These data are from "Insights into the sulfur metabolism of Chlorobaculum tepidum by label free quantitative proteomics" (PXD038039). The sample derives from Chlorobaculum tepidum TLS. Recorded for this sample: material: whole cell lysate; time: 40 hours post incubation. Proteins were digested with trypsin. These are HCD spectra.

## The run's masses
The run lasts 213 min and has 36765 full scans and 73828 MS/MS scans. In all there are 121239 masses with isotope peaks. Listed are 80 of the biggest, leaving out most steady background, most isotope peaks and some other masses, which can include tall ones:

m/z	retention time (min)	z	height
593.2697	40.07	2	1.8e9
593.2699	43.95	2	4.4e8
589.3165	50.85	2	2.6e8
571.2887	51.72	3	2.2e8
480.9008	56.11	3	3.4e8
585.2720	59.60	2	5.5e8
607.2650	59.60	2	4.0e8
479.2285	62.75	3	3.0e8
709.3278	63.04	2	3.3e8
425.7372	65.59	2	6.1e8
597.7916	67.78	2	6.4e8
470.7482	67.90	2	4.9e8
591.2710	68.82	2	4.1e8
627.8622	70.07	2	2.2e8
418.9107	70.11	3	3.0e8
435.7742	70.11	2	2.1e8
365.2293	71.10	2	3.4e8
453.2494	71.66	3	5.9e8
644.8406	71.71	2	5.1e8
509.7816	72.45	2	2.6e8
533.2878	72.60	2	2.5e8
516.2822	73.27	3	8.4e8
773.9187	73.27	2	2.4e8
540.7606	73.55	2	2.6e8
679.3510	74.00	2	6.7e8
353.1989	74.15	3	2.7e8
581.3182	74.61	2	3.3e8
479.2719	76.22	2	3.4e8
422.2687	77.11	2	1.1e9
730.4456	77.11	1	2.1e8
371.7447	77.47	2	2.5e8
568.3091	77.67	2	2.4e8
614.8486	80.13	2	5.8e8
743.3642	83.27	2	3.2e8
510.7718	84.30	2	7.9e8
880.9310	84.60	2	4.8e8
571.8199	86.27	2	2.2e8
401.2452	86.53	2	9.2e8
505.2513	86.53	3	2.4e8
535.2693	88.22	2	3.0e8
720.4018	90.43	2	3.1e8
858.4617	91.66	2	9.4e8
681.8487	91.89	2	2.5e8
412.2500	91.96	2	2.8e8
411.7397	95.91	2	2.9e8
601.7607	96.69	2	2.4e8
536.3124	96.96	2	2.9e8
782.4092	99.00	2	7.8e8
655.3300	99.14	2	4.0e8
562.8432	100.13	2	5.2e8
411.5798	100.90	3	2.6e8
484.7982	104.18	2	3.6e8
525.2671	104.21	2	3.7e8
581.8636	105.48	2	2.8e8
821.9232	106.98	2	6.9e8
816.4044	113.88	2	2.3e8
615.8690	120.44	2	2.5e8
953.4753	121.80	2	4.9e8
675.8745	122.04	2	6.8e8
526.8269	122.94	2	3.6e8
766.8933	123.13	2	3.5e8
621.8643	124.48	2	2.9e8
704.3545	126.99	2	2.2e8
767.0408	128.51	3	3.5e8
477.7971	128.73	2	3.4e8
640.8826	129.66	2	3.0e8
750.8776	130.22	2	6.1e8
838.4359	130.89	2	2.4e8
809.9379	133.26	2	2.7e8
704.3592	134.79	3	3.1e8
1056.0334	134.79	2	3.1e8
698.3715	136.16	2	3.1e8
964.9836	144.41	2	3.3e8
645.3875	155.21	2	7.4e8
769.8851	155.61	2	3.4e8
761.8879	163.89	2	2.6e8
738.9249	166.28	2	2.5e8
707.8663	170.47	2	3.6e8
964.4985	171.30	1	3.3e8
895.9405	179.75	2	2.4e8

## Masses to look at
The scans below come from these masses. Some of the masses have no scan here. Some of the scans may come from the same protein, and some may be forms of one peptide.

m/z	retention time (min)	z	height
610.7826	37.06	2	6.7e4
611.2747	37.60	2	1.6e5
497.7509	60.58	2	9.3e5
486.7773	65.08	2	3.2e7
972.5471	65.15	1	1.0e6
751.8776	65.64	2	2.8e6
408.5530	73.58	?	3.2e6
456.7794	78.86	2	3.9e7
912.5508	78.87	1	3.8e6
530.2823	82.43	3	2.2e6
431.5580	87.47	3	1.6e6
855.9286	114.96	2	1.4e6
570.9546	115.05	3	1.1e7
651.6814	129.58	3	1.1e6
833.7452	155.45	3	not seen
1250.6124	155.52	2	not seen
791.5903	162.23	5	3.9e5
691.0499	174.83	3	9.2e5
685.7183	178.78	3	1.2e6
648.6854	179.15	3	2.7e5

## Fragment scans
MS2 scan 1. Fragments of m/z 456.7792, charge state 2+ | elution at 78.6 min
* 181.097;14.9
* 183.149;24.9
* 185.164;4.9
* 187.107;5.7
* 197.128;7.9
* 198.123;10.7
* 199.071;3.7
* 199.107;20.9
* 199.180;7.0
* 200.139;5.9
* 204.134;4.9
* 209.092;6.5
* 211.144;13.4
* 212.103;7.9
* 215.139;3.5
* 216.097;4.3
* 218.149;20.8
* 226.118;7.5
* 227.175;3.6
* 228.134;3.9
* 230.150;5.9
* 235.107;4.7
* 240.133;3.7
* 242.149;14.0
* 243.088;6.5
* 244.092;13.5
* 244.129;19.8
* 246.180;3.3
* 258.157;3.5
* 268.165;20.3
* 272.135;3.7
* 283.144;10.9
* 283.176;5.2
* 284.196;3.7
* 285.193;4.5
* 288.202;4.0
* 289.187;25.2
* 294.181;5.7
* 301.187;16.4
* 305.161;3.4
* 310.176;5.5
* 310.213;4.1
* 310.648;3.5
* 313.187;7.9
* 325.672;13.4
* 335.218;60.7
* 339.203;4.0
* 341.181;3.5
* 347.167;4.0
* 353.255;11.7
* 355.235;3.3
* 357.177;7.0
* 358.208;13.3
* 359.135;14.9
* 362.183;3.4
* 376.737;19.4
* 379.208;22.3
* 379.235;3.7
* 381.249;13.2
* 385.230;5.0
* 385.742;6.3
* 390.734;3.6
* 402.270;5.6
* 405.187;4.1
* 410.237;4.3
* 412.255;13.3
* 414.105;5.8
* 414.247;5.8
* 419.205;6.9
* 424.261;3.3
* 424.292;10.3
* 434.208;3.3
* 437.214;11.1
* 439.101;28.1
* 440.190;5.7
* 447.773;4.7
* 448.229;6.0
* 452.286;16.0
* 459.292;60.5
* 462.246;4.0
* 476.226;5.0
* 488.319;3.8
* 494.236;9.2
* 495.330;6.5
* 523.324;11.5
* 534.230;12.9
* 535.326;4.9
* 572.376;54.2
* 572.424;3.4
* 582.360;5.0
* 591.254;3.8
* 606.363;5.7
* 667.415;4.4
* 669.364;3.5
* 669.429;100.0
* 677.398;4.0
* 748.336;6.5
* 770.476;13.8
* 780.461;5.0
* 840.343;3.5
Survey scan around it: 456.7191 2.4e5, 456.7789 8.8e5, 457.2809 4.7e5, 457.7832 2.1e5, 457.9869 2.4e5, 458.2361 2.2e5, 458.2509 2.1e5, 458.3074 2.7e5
Interpreted peaks: {"218.149": "y2", "289.187": "y3", "402.270": "y4", "459.292": "y5", "230.150": "y5^2", "572.376": "y6", "669.429": "y7", "335.218": "y7^2", "770.476": "y8", "385.742": "y8^2", "244.129": "b3", "341.181": "b4", "200.139": "y2-H2O", "376.737": "y8-H2O^2", "412.255": "y9-H2O^2", "226.118": "b3-H2O", "606.363": "b7-H2O", "677.398": "b8-H2O", "313.187": "a4", "447.773": "prec-H2O^2", "181.097": "internal-TP-H2O", "183.149": "internal-PL-CO", "199.107": "internal-TP", "211.144": "internal-PL", "242.149": "internal-GLA", "268.165": "internal-PLG", "284.196": "internal-LGL", "355.235": "internal-LGLA", "381.249": "internal-PLGL", "452.286": "internal-PLGLA", "523.324": "internal-PLGLAA"}
Putative peptide: AATPLGLAAK - almost certain

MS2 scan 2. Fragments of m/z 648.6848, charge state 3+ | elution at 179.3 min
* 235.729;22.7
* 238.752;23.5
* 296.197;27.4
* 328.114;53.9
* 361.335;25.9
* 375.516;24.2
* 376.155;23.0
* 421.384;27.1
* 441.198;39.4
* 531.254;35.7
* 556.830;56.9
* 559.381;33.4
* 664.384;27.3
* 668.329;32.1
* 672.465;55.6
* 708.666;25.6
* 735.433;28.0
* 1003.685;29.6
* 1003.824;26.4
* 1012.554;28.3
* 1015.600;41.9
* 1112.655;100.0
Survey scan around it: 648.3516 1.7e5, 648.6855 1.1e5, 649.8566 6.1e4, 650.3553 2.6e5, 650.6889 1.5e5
Interpreted peaks: {"559.381": "y5", "672.465": "y6", "1015.600": "y9", "1112.655": "y10", "556.830": "y10^2", "376.155": "b3", "441.198": "b4-CH4SO", "668.329": "b7-CH4SO", "328.114": "internal-PDD"}
Putative peptide: IM[+15.9949]DEGGLVPDDLIISLVK with an M+1 precursor - highly likely

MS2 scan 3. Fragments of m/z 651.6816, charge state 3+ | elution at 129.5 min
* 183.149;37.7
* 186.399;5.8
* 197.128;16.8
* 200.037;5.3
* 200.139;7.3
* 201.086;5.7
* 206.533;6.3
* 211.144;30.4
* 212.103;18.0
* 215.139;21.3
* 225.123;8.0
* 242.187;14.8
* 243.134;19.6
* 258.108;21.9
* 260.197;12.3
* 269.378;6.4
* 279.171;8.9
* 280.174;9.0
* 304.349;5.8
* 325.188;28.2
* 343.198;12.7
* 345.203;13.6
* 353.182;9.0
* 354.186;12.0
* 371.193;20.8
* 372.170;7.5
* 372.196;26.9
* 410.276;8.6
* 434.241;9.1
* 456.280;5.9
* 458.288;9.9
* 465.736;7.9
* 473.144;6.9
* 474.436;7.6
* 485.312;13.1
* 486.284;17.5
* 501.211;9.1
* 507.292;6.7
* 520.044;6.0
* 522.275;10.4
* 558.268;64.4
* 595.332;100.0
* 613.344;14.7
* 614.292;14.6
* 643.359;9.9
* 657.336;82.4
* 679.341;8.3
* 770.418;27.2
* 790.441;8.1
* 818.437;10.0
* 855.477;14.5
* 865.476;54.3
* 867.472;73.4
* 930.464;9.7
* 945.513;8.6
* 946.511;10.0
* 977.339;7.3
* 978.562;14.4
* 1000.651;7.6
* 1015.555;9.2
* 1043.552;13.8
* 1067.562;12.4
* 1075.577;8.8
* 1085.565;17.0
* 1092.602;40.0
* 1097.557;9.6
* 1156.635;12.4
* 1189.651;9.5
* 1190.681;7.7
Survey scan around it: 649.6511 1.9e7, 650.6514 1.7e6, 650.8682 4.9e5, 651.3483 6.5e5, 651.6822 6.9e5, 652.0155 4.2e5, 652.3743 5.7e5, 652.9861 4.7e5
Interpreted peaks: {"558.268": "y4", "657.336": "y5", "770.418": "y6", "867.472": "y7", "434.241": "y7^2", "1097.557": "y9", "242.187": "b2", "613.344": "b5", "855.477": "b7", "1085.565": "b9", "595.332": "b5-H2O", "1067.562": "b9-H2O", "372.170": "internal-AYH", "501.211": "internal-AYHE"}
Putative peptide: LKAYHELTEPLVGYYR with an M+1 precursor - highly likely

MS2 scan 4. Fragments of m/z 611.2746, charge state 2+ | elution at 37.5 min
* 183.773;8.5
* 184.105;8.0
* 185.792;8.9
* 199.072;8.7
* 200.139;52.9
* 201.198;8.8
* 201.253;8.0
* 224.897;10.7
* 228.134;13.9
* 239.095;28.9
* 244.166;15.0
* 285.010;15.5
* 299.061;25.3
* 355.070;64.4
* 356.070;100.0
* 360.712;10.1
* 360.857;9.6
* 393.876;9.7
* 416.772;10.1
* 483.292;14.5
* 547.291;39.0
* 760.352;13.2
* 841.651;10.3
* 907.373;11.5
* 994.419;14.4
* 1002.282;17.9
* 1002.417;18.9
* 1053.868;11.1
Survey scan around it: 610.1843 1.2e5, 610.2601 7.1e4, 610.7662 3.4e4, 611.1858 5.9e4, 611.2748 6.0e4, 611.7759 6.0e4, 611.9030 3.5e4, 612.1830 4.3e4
Interpreted peaks: {"244.166": "y2", "760.352": "y8", "907.373": "y9", "994.419": "y10", "228.134": "b2", "200.139": "a2"}
Putative peptide: NLSM[+15.9949]N[+0.9840]GSADAPK - more likely than not

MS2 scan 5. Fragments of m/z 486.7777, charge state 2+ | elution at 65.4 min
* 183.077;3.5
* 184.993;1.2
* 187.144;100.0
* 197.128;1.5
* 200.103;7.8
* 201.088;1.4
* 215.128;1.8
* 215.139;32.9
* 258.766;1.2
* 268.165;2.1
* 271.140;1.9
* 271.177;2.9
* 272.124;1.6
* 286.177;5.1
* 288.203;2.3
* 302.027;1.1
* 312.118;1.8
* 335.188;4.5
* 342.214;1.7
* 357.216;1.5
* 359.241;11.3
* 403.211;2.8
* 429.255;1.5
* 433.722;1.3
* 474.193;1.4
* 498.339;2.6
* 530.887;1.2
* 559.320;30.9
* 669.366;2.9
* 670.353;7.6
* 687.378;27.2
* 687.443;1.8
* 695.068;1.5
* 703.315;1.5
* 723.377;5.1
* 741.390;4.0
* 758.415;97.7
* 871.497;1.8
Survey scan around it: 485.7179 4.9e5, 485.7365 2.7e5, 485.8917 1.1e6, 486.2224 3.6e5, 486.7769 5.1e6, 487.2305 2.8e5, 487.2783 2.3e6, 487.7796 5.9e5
Interpreted peaks: {"288.203": "y2", "359.241": "y3", "559.320": "y5", "687.378": "y6", "758.415": "y7", "871.497": "y8", "215.139": "b2", "286.177": "b3", "271.177": "y2-NH3", "342.214": "y3-NH3", "669.366": "y6-H2O", "670.353": "y6-NH3", "335.188": "y6-H2O^2", "741.390": "y7-NH3", "197.128": "b2-H2O", "268.165": "b3-H2O", "187.144": "a2", "183.077": "internal-AE-H2O", "200.103": "internal-AQ", "201.088": "internal-AE", "271.140": "internal-AQA", "272.124": "internal-AEA"}
Putative peptide: TLAQAEALR - almost certain

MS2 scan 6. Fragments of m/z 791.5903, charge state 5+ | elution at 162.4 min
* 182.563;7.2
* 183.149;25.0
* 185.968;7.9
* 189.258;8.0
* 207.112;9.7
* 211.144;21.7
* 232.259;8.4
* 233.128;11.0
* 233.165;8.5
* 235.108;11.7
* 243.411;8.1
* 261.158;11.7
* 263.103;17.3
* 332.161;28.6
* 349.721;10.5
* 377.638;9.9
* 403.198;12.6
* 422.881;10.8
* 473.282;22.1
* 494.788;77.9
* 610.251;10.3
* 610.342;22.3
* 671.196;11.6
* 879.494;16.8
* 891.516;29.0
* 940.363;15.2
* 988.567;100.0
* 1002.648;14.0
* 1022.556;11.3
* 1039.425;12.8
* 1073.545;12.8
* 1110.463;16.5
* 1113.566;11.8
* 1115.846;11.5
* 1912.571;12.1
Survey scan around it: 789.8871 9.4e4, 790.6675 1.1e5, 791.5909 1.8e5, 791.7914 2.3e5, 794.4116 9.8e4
Interpreted peaks: -
Putative peptide: no peptide assigned

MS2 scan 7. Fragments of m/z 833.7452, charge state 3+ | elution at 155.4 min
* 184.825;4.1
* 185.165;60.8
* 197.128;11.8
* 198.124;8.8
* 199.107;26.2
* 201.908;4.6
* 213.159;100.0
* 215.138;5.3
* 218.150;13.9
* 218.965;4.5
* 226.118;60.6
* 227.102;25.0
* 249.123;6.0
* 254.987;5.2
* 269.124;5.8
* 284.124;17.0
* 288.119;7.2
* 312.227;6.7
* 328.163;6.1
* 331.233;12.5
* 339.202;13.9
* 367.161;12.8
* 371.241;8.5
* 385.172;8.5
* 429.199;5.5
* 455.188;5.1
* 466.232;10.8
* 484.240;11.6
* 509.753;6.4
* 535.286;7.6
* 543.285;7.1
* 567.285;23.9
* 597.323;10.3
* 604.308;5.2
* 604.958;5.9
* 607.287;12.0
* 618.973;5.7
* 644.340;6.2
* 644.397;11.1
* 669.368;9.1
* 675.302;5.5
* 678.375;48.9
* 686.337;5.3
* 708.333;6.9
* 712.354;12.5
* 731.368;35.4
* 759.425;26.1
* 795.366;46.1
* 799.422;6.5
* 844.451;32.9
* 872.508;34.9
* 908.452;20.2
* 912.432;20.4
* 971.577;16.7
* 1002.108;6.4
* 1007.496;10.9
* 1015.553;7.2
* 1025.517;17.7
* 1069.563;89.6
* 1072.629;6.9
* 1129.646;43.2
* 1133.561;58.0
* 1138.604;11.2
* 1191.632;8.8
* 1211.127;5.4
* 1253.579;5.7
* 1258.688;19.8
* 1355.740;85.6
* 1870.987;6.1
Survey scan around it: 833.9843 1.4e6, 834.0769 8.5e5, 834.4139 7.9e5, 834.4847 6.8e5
Interpreted peaks: {"607.287": "y5", "708.333": "y6", "795.366": "y7", "908.452": "y8", "1133.561": "y10", "567.285": "y10^2", "1007.496": "y18^2", "1253.579": "b12", "371.241": "y3-CH4SO", "543.285": "y5-CH4SO", "644.340": "y6-CH4SO", "731.368": "y7-CH4SO", "844.451": "y8-CH4SO", "509.753": "y9-H2O^2", "1069.563": "y10-CH4SO", "535.286": "y10-CH4SO^2", "269.124": "b3-H2O"}
Putative peptide: GTQAQYISEAFGIPQISTGDM[+15.9949]LR - highly likely
Probable co-eluting peptide: VLVPEGTVIDEALLAK (2+, m/z 833.98): b2 213.159, y2 218.150, b3 312.227, y3 331.233, y6 644.397, y7 759.425, y8 872.508, y9 971.577, y10 1072.629, y11 1129.646, y12 1258.688, y13 1355.740

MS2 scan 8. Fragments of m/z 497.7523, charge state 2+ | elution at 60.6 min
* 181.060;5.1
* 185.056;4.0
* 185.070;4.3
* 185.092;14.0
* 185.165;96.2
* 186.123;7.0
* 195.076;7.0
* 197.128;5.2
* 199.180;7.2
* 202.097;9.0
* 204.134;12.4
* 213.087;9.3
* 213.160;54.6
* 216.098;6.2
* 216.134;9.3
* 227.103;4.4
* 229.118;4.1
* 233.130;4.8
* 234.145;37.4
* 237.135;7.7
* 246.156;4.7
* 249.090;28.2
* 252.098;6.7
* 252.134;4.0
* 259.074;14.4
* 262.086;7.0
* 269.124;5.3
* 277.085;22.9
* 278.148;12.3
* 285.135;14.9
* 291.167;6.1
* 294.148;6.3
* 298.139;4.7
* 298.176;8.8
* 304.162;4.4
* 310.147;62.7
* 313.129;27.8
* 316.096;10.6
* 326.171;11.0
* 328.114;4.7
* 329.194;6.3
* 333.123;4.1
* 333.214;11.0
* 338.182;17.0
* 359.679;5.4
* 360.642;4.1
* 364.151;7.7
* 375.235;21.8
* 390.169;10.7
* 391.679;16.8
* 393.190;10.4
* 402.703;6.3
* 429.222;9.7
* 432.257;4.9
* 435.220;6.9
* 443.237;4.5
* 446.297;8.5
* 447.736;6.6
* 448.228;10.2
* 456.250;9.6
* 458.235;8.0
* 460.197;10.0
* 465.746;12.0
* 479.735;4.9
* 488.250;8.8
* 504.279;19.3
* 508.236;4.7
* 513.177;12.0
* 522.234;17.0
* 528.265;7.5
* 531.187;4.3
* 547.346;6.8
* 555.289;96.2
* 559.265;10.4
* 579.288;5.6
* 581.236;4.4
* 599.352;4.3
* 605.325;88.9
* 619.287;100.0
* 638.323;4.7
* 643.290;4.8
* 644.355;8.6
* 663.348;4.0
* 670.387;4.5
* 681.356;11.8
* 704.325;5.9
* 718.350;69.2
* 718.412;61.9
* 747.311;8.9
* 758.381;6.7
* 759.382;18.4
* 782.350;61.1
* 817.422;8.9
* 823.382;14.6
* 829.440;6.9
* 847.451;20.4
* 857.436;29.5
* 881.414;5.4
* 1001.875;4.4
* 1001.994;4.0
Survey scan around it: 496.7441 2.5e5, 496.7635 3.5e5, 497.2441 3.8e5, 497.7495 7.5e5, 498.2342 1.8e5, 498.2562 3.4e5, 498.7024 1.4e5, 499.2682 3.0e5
Interpreted peaks: {"246.156": "y2", "393.190": "y3", "522.234": "y4", "619.287": "y5", "310.147": "y5^2", "782.350": "y6", "391.679": "y6^2", "881.414": "y7", "213.160": "b2", "329.194": "y3-CH4SO", "458.235": "y4-CH4SO", "555.289": "y5-CH4SO", "278.148": "y5-CH4SO^2", "718.350": "y6-CH4SO", "359.679": "y6-CH4SO^2", "817.422": "y7-CH4SO", "185.165": "a2"}
Putative peptide: LVYPEM[+15.9949]AR - highly likely

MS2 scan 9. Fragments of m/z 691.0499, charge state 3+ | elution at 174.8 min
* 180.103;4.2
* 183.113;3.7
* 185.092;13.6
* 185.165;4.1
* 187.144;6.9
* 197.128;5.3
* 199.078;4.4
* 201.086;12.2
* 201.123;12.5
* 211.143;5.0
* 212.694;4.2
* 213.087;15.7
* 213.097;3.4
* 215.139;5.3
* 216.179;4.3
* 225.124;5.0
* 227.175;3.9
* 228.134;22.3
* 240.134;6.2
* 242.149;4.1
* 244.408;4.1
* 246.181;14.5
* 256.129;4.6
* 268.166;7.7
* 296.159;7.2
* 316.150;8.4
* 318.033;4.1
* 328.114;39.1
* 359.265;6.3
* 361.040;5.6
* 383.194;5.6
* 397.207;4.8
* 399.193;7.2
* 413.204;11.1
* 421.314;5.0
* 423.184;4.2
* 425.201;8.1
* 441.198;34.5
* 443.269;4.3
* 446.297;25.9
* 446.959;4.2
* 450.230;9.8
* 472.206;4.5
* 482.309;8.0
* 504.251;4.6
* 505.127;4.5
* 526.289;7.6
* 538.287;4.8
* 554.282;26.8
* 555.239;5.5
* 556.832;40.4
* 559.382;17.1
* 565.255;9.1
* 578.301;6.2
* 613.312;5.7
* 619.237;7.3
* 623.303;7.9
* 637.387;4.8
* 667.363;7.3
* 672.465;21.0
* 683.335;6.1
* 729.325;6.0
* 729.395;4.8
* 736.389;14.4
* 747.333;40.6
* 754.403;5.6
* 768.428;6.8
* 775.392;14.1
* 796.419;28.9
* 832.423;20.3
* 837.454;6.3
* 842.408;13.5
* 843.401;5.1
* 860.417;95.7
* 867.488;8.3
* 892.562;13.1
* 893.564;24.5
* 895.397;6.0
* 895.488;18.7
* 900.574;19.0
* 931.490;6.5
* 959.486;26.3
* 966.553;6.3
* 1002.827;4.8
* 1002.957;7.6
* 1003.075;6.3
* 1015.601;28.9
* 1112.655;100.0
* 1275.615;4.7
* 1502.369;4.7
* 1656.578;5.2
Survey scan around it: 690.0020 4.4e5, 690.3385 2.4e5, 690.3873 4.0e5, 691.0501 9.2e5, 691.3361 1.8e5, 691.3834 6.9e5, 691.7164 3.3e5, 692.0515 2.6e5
Interpreted peaks: {"246.181": "y2", "359.265": "y3", "446.297": "y4", "559.382": "y5", "672.465": "y6", "900.574": "y8", "1015.601": "y9", "1112.655": "y10", "556.832": "y10^2", "504.251": "b4", "747.333": "b7", "860.417": "b8", "959.486": "b9", "215.139": "y4-NH3^2", "683.335": "b7-CH4SO", "729.325": "b7-H2O", "796.419": "b8-CH4SO", "842.408": "b8-H2O", "895.488": "b9-CH4SO", "832.423": "a8", "931.490": "a9", "183.113": "internal-IS-H2O", "185.092": "internal-PD-CO", "197.128": "internal-VP", "201.123": "internal-IS", "213.087": "internal-PD", "227.175": "internal-LI", "228.134": "internal-GGL", "328.114": "internal-PDD", "441.198": "internal-PDDL", "554.282": "internal-PDDLI", "667.363": "internal-PDDLII"}
Putative peptide: KIM[+15.9949]DEGGLVPDDLIISLVK - almost certain

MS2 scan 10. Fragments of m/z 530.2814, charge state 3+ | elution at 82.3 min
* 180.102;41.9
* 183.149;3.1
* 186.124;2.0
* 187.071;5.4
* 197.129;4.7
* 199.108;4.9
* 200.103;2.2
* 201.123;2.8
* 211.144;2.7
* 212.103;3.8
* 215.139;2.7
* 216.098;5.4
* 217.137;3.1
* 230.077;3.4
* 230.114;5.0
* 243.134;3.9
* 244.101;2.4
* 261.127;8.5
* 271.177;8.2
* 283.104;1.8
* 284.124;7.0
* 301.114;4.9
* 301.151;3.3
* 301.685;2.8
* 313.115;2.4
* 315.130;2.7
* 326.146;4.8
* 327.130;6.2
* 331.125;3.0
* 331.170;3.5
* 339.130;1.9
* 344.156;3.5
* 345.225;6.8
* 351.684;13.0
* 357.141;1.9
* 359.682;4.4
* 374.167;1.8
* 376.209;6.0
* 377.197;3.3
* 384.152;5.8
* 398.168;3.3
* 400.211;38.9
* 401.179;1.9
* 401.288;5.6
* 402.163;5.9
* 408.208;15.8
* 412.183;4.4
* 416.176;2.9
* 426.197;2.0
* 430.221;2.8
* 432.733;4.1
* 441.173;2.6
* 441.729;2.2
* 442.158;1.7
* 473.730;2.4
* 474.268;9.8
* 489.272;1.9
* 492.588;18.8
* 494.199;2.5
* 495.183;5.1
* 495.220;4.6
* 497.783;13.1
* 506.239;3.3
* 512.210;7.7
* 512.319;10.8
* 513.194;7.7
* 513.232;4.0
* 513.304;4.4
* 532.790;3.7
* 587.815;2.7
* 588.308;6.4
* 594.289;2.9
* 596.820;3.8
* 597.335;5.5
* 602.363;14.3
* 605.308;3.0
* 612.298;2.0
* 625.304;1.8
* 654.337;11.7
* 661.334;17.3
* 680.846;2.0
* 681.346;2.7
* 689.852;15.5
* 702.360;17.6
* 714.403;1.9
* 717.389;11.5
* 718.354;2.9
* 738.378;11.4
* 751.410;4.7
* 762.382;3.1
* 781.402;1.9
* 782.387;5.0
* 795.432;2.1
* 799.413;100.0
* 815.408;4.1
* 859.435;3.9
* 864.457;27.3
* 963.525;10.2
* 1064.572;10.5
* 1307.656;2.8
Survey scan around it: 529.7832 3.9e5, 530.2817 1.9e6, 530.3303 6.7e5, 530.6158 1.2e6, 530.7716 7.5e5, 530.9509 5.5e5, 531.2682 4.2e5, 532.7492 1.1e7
Interpreted peaks: {"345.225": "y3", "474.268": "y4", "602.363": "y5", "301.685": "y5^2", "717.389": "y6", "864.457": "y7", "432.733": "y7^2", "963.525": "y8", "1064.572": "y9", "532.790": "y9^2", "596.820": "y10^2", "1307.656": "y11", "654.337": "y11^2", "689.852": "y12^2", "738.378": "y13^2", "492.588": "y13^3", "211.144": "b2", "587.815": "y10-H2O^2", "588.308": "y10-NH3^2", "680.846": "y12-H2O^2", "183.149": "a2", "284.124": "internal-PAD", "315.130": "internal-ADQ", "412.183": "internal-PADQ", "416.176": "internal-ADQT", "513.232": "internal-PADQT", "612.298": "internal-PADQTV", "681.346": "y12-H2O^2 13C"}
Putative peptide: IPADQTVFDKEAVR - almost certain
Probable co-eluting peptide: IM[+15.9949]PPVEAMR (2+, m/z 530.27): b2 261.127, y3 377.197, y4 506.239, y5 605.308, y6 702.360, y7 799.413

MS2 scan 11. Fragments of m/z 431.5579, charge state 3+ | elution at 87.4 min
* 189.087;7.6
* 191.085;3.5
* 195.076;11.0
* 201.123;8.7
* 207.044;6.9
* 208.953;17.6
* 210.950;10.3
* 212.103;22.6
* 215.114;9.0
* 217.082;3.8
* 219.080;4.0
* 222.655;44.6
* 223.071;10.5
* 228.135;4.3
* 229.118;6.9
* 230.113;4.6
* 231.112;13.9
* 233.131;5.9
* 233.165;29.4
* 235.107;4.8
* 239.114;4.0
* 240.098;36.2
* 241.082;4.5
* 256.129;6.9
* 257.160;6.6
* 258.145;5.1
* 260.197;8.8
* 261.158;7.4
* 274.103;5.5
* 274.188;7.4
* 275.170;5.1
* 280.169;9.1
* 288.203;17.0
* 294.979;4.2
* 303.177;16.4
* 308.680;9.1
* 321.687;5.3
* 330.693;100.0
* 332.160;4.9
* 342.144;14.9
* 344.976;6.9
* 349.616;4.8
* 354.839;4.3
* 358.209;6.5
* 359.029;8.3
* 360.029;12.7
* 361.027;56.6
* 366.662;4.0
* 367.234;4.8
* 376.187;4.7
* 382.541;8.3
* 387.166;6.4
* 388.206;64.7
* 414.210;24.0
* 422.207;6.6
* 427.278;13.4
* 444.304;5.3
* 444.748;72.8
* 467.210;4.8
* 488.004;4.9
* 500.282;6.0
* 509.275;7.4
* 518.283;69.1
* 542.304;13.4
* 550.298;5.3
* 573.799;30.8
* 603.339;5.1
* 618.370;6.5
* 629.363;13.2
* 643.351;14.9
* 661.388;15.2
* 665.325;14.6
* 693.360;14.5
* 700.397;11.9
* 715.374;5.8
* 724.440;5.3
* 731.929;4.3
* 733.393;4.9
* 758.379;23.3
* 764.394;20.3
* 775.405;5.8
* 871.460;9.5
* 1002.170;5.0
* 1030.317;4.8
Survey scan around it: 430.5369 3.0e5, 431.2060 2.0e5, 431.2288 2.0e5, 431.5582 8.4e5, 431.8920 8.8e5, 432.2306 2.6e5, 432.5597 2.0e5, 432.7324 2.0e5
Interpreted peaks: {"288.203": "y2", "444.304": "y3", "222.655": "y3^2", "280.169": "y4^2", "330.693": "y5^2", "775.405": "y6", "388.206": "y6^2", "444.748": "y7^2", "518.283": "y8^2", "427.278": "y3-NH3", "542.304": "y4-NH3", "643.351": "y5-NH3", "321.687": "y5-H2O^2", "758.379": "y6-NH3", "871.460": "y7-NH3", "509.275": "y8-H2O^2", "573.799": "y9-NH3^2", "240.098": "b2-H2O", "241.082": "b2-NH3", "387.166": "b3-H2O", "230.113": "a2", "189.087": "internal-DT-CO", "201.123": "internal-LD-CO", "217.082": "internal-DT", "229.118": "internal-LD", "233.165": "internal-FL-CO", "261.158": "internal-FL", "376.187": "internal-FLD"}
Putative peptide: EQFLDTDRLR - almost certain

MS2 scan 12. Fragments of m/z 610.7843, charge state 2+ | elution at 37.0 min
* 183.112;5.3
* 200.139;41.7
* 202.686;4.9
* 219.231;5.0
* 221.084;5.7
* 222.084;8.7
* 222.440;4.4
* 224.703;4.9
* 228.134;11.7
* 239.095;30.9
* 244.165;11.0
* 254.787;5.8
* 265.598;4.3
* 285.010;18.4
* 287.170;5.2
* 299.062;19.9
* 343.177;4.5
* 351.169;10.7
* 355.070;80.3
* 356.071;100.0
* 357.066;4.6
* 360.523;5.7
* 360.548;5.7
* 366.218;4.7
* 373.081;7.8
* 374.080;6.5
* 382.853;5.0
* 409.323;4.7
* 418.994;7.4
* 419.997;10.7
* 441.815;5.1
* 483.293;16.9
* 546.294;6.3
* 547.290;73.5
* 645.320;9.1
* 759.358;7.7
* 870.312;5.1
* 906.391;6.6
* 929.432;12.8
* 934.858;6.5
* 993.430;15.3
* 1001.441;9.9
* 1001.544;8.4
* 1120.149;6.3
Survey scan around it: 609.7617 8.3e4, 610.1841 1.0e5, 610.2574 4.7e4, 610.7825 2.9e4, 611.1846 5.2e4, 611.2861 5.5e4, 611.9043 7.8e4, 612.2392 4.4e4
Interpreted peaks: {"244.165": "y2", "645.320": "y7", "759.358": "y8", "906.391": "y9", "993.430": "y10", "228.134": "b2", "929.432": "y10-CH4SO", "200.139": "a2", "287.170": "a3"}
Putative peptide: NLSM[+15.9949]NGSADAPK - highly likely

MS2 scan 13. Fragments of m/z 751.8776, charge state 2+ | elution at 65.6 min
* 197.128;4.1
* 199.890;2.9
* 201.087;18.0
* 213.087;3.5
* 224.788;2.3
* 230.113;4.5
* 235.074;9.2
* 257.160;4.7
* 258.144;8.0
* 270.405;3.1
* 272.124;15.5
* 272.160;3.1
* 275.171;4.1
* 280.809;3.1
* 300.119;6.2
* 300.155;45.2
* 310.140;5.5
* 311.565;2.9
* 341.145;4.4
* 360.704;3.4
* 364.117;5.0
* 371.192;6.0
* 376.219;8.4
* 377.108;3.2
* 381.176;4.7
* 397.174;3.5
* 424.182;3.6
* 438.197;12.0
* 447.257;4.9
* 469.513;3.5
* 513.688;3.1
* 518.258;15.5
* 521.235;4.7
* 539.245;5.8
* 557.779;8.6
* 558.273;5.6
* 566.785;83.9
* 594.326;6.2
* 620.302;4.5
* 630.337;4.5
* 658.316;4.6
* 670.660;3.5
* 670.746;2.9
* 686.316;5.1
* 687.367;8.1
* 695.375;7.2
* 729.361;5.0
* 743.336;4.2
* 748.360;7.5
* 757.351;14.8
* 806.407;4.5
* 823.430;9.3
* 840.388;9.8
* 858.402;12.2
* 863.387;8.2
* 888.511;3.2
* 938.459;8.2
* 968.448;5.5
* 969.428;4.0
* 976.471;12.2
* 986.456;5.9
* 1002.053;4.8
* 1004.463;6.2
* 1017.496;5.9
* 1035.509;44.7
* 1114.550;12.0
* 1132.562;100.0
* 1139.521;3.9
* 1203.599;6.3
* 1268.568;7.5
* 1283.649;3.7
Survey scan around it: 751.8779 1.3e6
Interpreted peaks: {"275.171": "y2", "376.219": "y3", "447.257": "y4", "594.326": "y5", "695.375": "y6", "823.430": "y7", "938.459": "y8", "1035.509": "y9", "518.258": "y9^2", "1132.562": "y10", "566.785": "y10^2", "1203.599": "y11", "300.155": "b3", "371.192": "b4", "257.160": "y2-H2O", "258.144": "y2-NH3", "806.407": "y7-NH3", "1017.496": "y9-H2O", "1114.550": "y10-H2O", "557.779": "y10-H2O^2", "558.273": "y10-NH3^2", "658.316": "y12-NH3^2", "272.160": "a3", "201.087": "internal-AE", "213.087": "internal-PD", "230.113": "internal-QT", "272.124": "internal-AEA", "310.140": "internal-PPD", "341.145": "internal-PDQ", "381.176": "internal-APPD", "438.197": "internal-PPDQ", "539.245": "internal-PPDQT", "686.316": "internal-PPDQTF"}
Putative peptide: VAEAPPDQTFATQK - almost certain
Probable co-eluting peptide: SM[+15.9949]EYIDQTTNER (2+, m/z 751.82): b2 235.074, b3 364.117, y5 620.302, y6 748.360, y7 863.387, y8 976.471, y10 1268.568

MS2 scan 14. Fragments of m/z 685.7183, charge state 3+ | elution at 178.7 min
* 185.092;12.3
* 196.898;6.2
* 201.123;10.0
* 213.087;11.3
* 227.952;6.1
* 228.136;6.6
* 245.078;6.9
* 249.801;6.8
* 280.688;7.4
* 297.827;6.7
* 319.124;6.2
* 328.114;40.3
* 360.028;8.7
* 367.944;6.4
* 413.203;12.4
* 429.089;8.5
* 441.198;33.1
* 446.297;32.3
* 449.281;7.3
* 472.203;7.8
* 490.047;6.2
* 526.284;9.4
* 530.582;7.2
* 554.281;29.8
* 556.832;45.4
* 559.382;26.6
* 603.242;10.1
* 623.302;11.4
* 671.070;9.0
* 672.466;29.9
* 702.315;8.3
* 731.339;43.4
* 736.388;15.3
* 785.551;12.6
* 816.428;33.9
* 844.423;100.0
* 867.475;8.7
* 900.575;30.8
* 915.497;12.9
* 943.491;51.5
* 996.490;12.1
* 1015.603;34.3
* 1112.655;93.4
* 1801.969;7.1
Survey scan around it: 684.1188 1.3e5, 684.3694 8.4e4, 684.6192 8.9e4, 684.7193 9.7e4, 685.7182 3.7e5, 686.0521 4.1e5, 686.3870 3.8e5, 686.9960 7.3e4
Against scan 9, this peptide measures about 15.99 Da lighter. Recurring here: that scan's y4, y5, y6, y8, y9, y10 and y10^2. Shifted by that mass: that scan's b7 to 731.339, b8 to 844.423, b9 to 943.491.
Interpreted peaks: {"446.297": "y4", "559.382": "y5", "672.466": "y6", "785.551": "y7", "900.575": "y8", "1015.603": "y9", "1112.655": "y10", "556.832": "y10^2", "731.339": "b7", "844.423": "b8", "943.491": "b9", "816.428": "a8", "915.497": "a9", "185.092": "internal-PD-CO", "201.123": "internal-IS", "213.087": "internal-PD", "228.136": "internal-GGL", "245.078": "internal-DE", "328.114": "internal-PDD", "441.198": "internal-PDDL", "554.281": "internal-PDDLI"}
Putative peptide: KIMDEGGLVPDDLIISLVK - almost certain

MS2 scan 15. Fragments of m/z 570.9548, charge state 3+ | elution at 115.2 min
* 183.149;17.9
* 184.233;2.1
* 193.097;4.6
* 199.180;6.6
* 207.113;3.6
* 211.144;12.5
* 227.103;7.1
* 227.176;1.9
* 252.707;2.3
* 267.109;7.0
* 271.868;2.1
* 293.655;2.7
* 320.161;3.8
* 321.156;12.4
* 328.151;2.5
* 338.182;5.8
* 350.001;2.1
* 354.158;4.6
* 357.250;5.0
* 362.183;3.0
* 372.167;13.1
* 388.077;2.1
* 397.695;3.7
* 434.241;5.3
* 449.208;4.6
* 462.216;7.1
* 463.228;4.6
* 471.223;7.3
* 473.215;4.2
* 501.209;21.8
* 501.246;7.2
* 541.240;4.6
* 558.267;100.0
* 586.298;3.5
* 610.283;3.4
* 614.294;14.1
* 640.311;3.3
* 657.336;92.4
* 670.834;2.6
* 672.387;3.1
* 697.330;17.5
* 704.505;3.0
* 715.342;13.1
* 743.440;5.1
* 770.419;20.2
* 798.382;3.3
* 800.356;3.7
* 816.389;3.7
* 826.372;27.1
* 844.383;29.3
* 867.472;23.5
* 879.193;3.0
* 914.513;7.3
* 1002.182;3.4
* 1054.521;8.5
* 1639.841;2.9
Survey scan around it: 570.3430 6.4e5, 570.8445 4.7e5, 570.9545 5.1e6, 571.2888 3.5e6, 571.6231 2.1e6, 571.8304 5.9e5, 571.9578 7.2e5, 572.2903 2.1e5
Interpreted peaks: {"338.182": "y2", "501.246": "y3", "558.267": "y4", "657.336": "y5", "770.419": "y6", "867.472": "y7", "434.241": "y7^2", "372.167": "b3", "501.209": "b4", "614.294": "b5", "715.342": "b6", "844.383": "b7", "471.223": "b8^2", "1054.521": "b9", "321.156": "y2-NH3", "541.240": "y4-NH3", "640.311": "y5-NH3", "354.158": "b3-H2O", "697.330": "b6-H2O", "826.372": "b7-H2O", "462.216": "b8-H2O^2", "207.113": "a2", "473.215": "a4", "586.298": "a5", "816.389": "a7", "183.149": "internal-PL-CO", "211.144": "internal-PL", "227.103": "internal-EP", "267.109": "internal-HE", "320.161": "internal-VGY", "328.151": "internal-TEP"}
Putative peptide: AYHELTEPLVGYYR - almost certain

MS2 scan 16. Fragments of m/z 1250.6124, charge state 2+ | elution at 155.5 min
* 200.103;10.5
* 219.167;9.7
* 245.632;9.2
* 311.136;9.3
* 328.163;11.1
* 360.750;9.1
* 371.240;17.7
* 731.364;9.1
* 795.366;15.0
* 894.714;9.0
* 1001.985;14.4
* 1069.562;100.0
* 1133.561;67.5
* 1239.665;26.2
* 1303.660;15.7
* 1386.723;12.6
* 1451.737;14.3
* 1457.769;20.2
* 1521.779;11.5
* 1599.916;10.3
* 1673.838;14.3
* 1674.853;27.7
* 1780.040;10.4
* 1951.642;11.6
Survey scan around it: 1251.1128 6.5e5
Interpreted peaks: {"795.366": "y7", "1133.561": "y10", "1303.660": "y12", "1521.779": "y14", "371.240": "y3-CH4SO", "731.364": "y7-CH4SO", "1069.562": "y10-CH4SO", "1239.665": "y12-CH4SO", "1457.769": "y14-CH4SO", "328.163": "internal-QAQ"}
Putative peptide: GTQAQYISEAFGIPQISTGDM[+15.9949]LR with an M+1 precursor - about even

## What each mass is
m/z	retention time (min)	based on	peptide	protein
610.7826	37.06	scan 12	NLSM[+15.9949]NGSADAPK	adk
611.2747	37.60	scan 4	NLSM[+15.9949]N[+0.9840]GSADAPK (uncertain)	adk, if the peptide is right
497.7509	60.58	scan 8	LVYPEM[+15.9949]AR	TonB family protein (Q8KC43)
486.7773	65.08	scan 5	TLAQAEALR	adk
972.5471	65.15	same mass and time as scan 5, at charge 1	TLAQAEALR	adk
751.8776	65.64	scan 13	VAEAPPDQTFATQK	TonB family protein (Q8KC43)
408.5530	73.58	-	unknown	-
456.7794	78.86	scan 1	AATPLGLAAK	adk
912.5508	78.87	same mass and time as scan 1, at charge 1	AATPLGLAAK	adk
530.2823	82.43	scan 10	IPADQTVFDKEAVR	TonB family protein (Q8KC43)
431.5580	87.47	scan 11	EQFLDTDRLR	TonB family protein (Q8KC43)
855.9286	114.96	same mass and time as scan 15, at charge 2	AYHELTEPLVGYYR	adk
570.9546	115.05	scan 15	AYHELTEPLVGYYR	adk
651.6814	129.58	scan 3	LKAYHELTEPLVGYYR with an M+1 precursor	adk
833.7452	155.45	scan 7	GTQAQYISEAFGIPQISTGDM[+15.9949]LR	adk
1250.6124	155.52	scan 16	GTQAQYISEAFGIPQISTGDM[+15.9949]LR with an M+1 precursor (uncertain)	adk, if the peptide is right
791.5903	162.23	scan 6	unknown	-
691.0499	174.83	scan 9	KIM[+15.9949]DEGGLVPDDLIISLVK	adk
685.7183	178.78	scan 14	KIMDEGGLVPDDLIISLVK	adk
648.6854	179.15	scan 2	IM[+15.9949]DEGGLVPDDLIISLVK with an M+1 precursor	adk

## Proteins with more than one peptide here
- Scans 1, 2, 3, 5, 7, 9, 12, 14 and 15: 8 peptides of Adenylate kinase (adk, Q8KD69). These scans cover residues 14-36, 41-69, 89-97 and 168-195 of its 218 residues. Scans 4 and 16 may belong here too.
- Scans 8, 10, 11 and 13: 4 peptides of TonB family protein (CT1583, Q8KC43). These scans cover residues 23-32, 130-143, 186-193 and 222-235 of its 267 residues.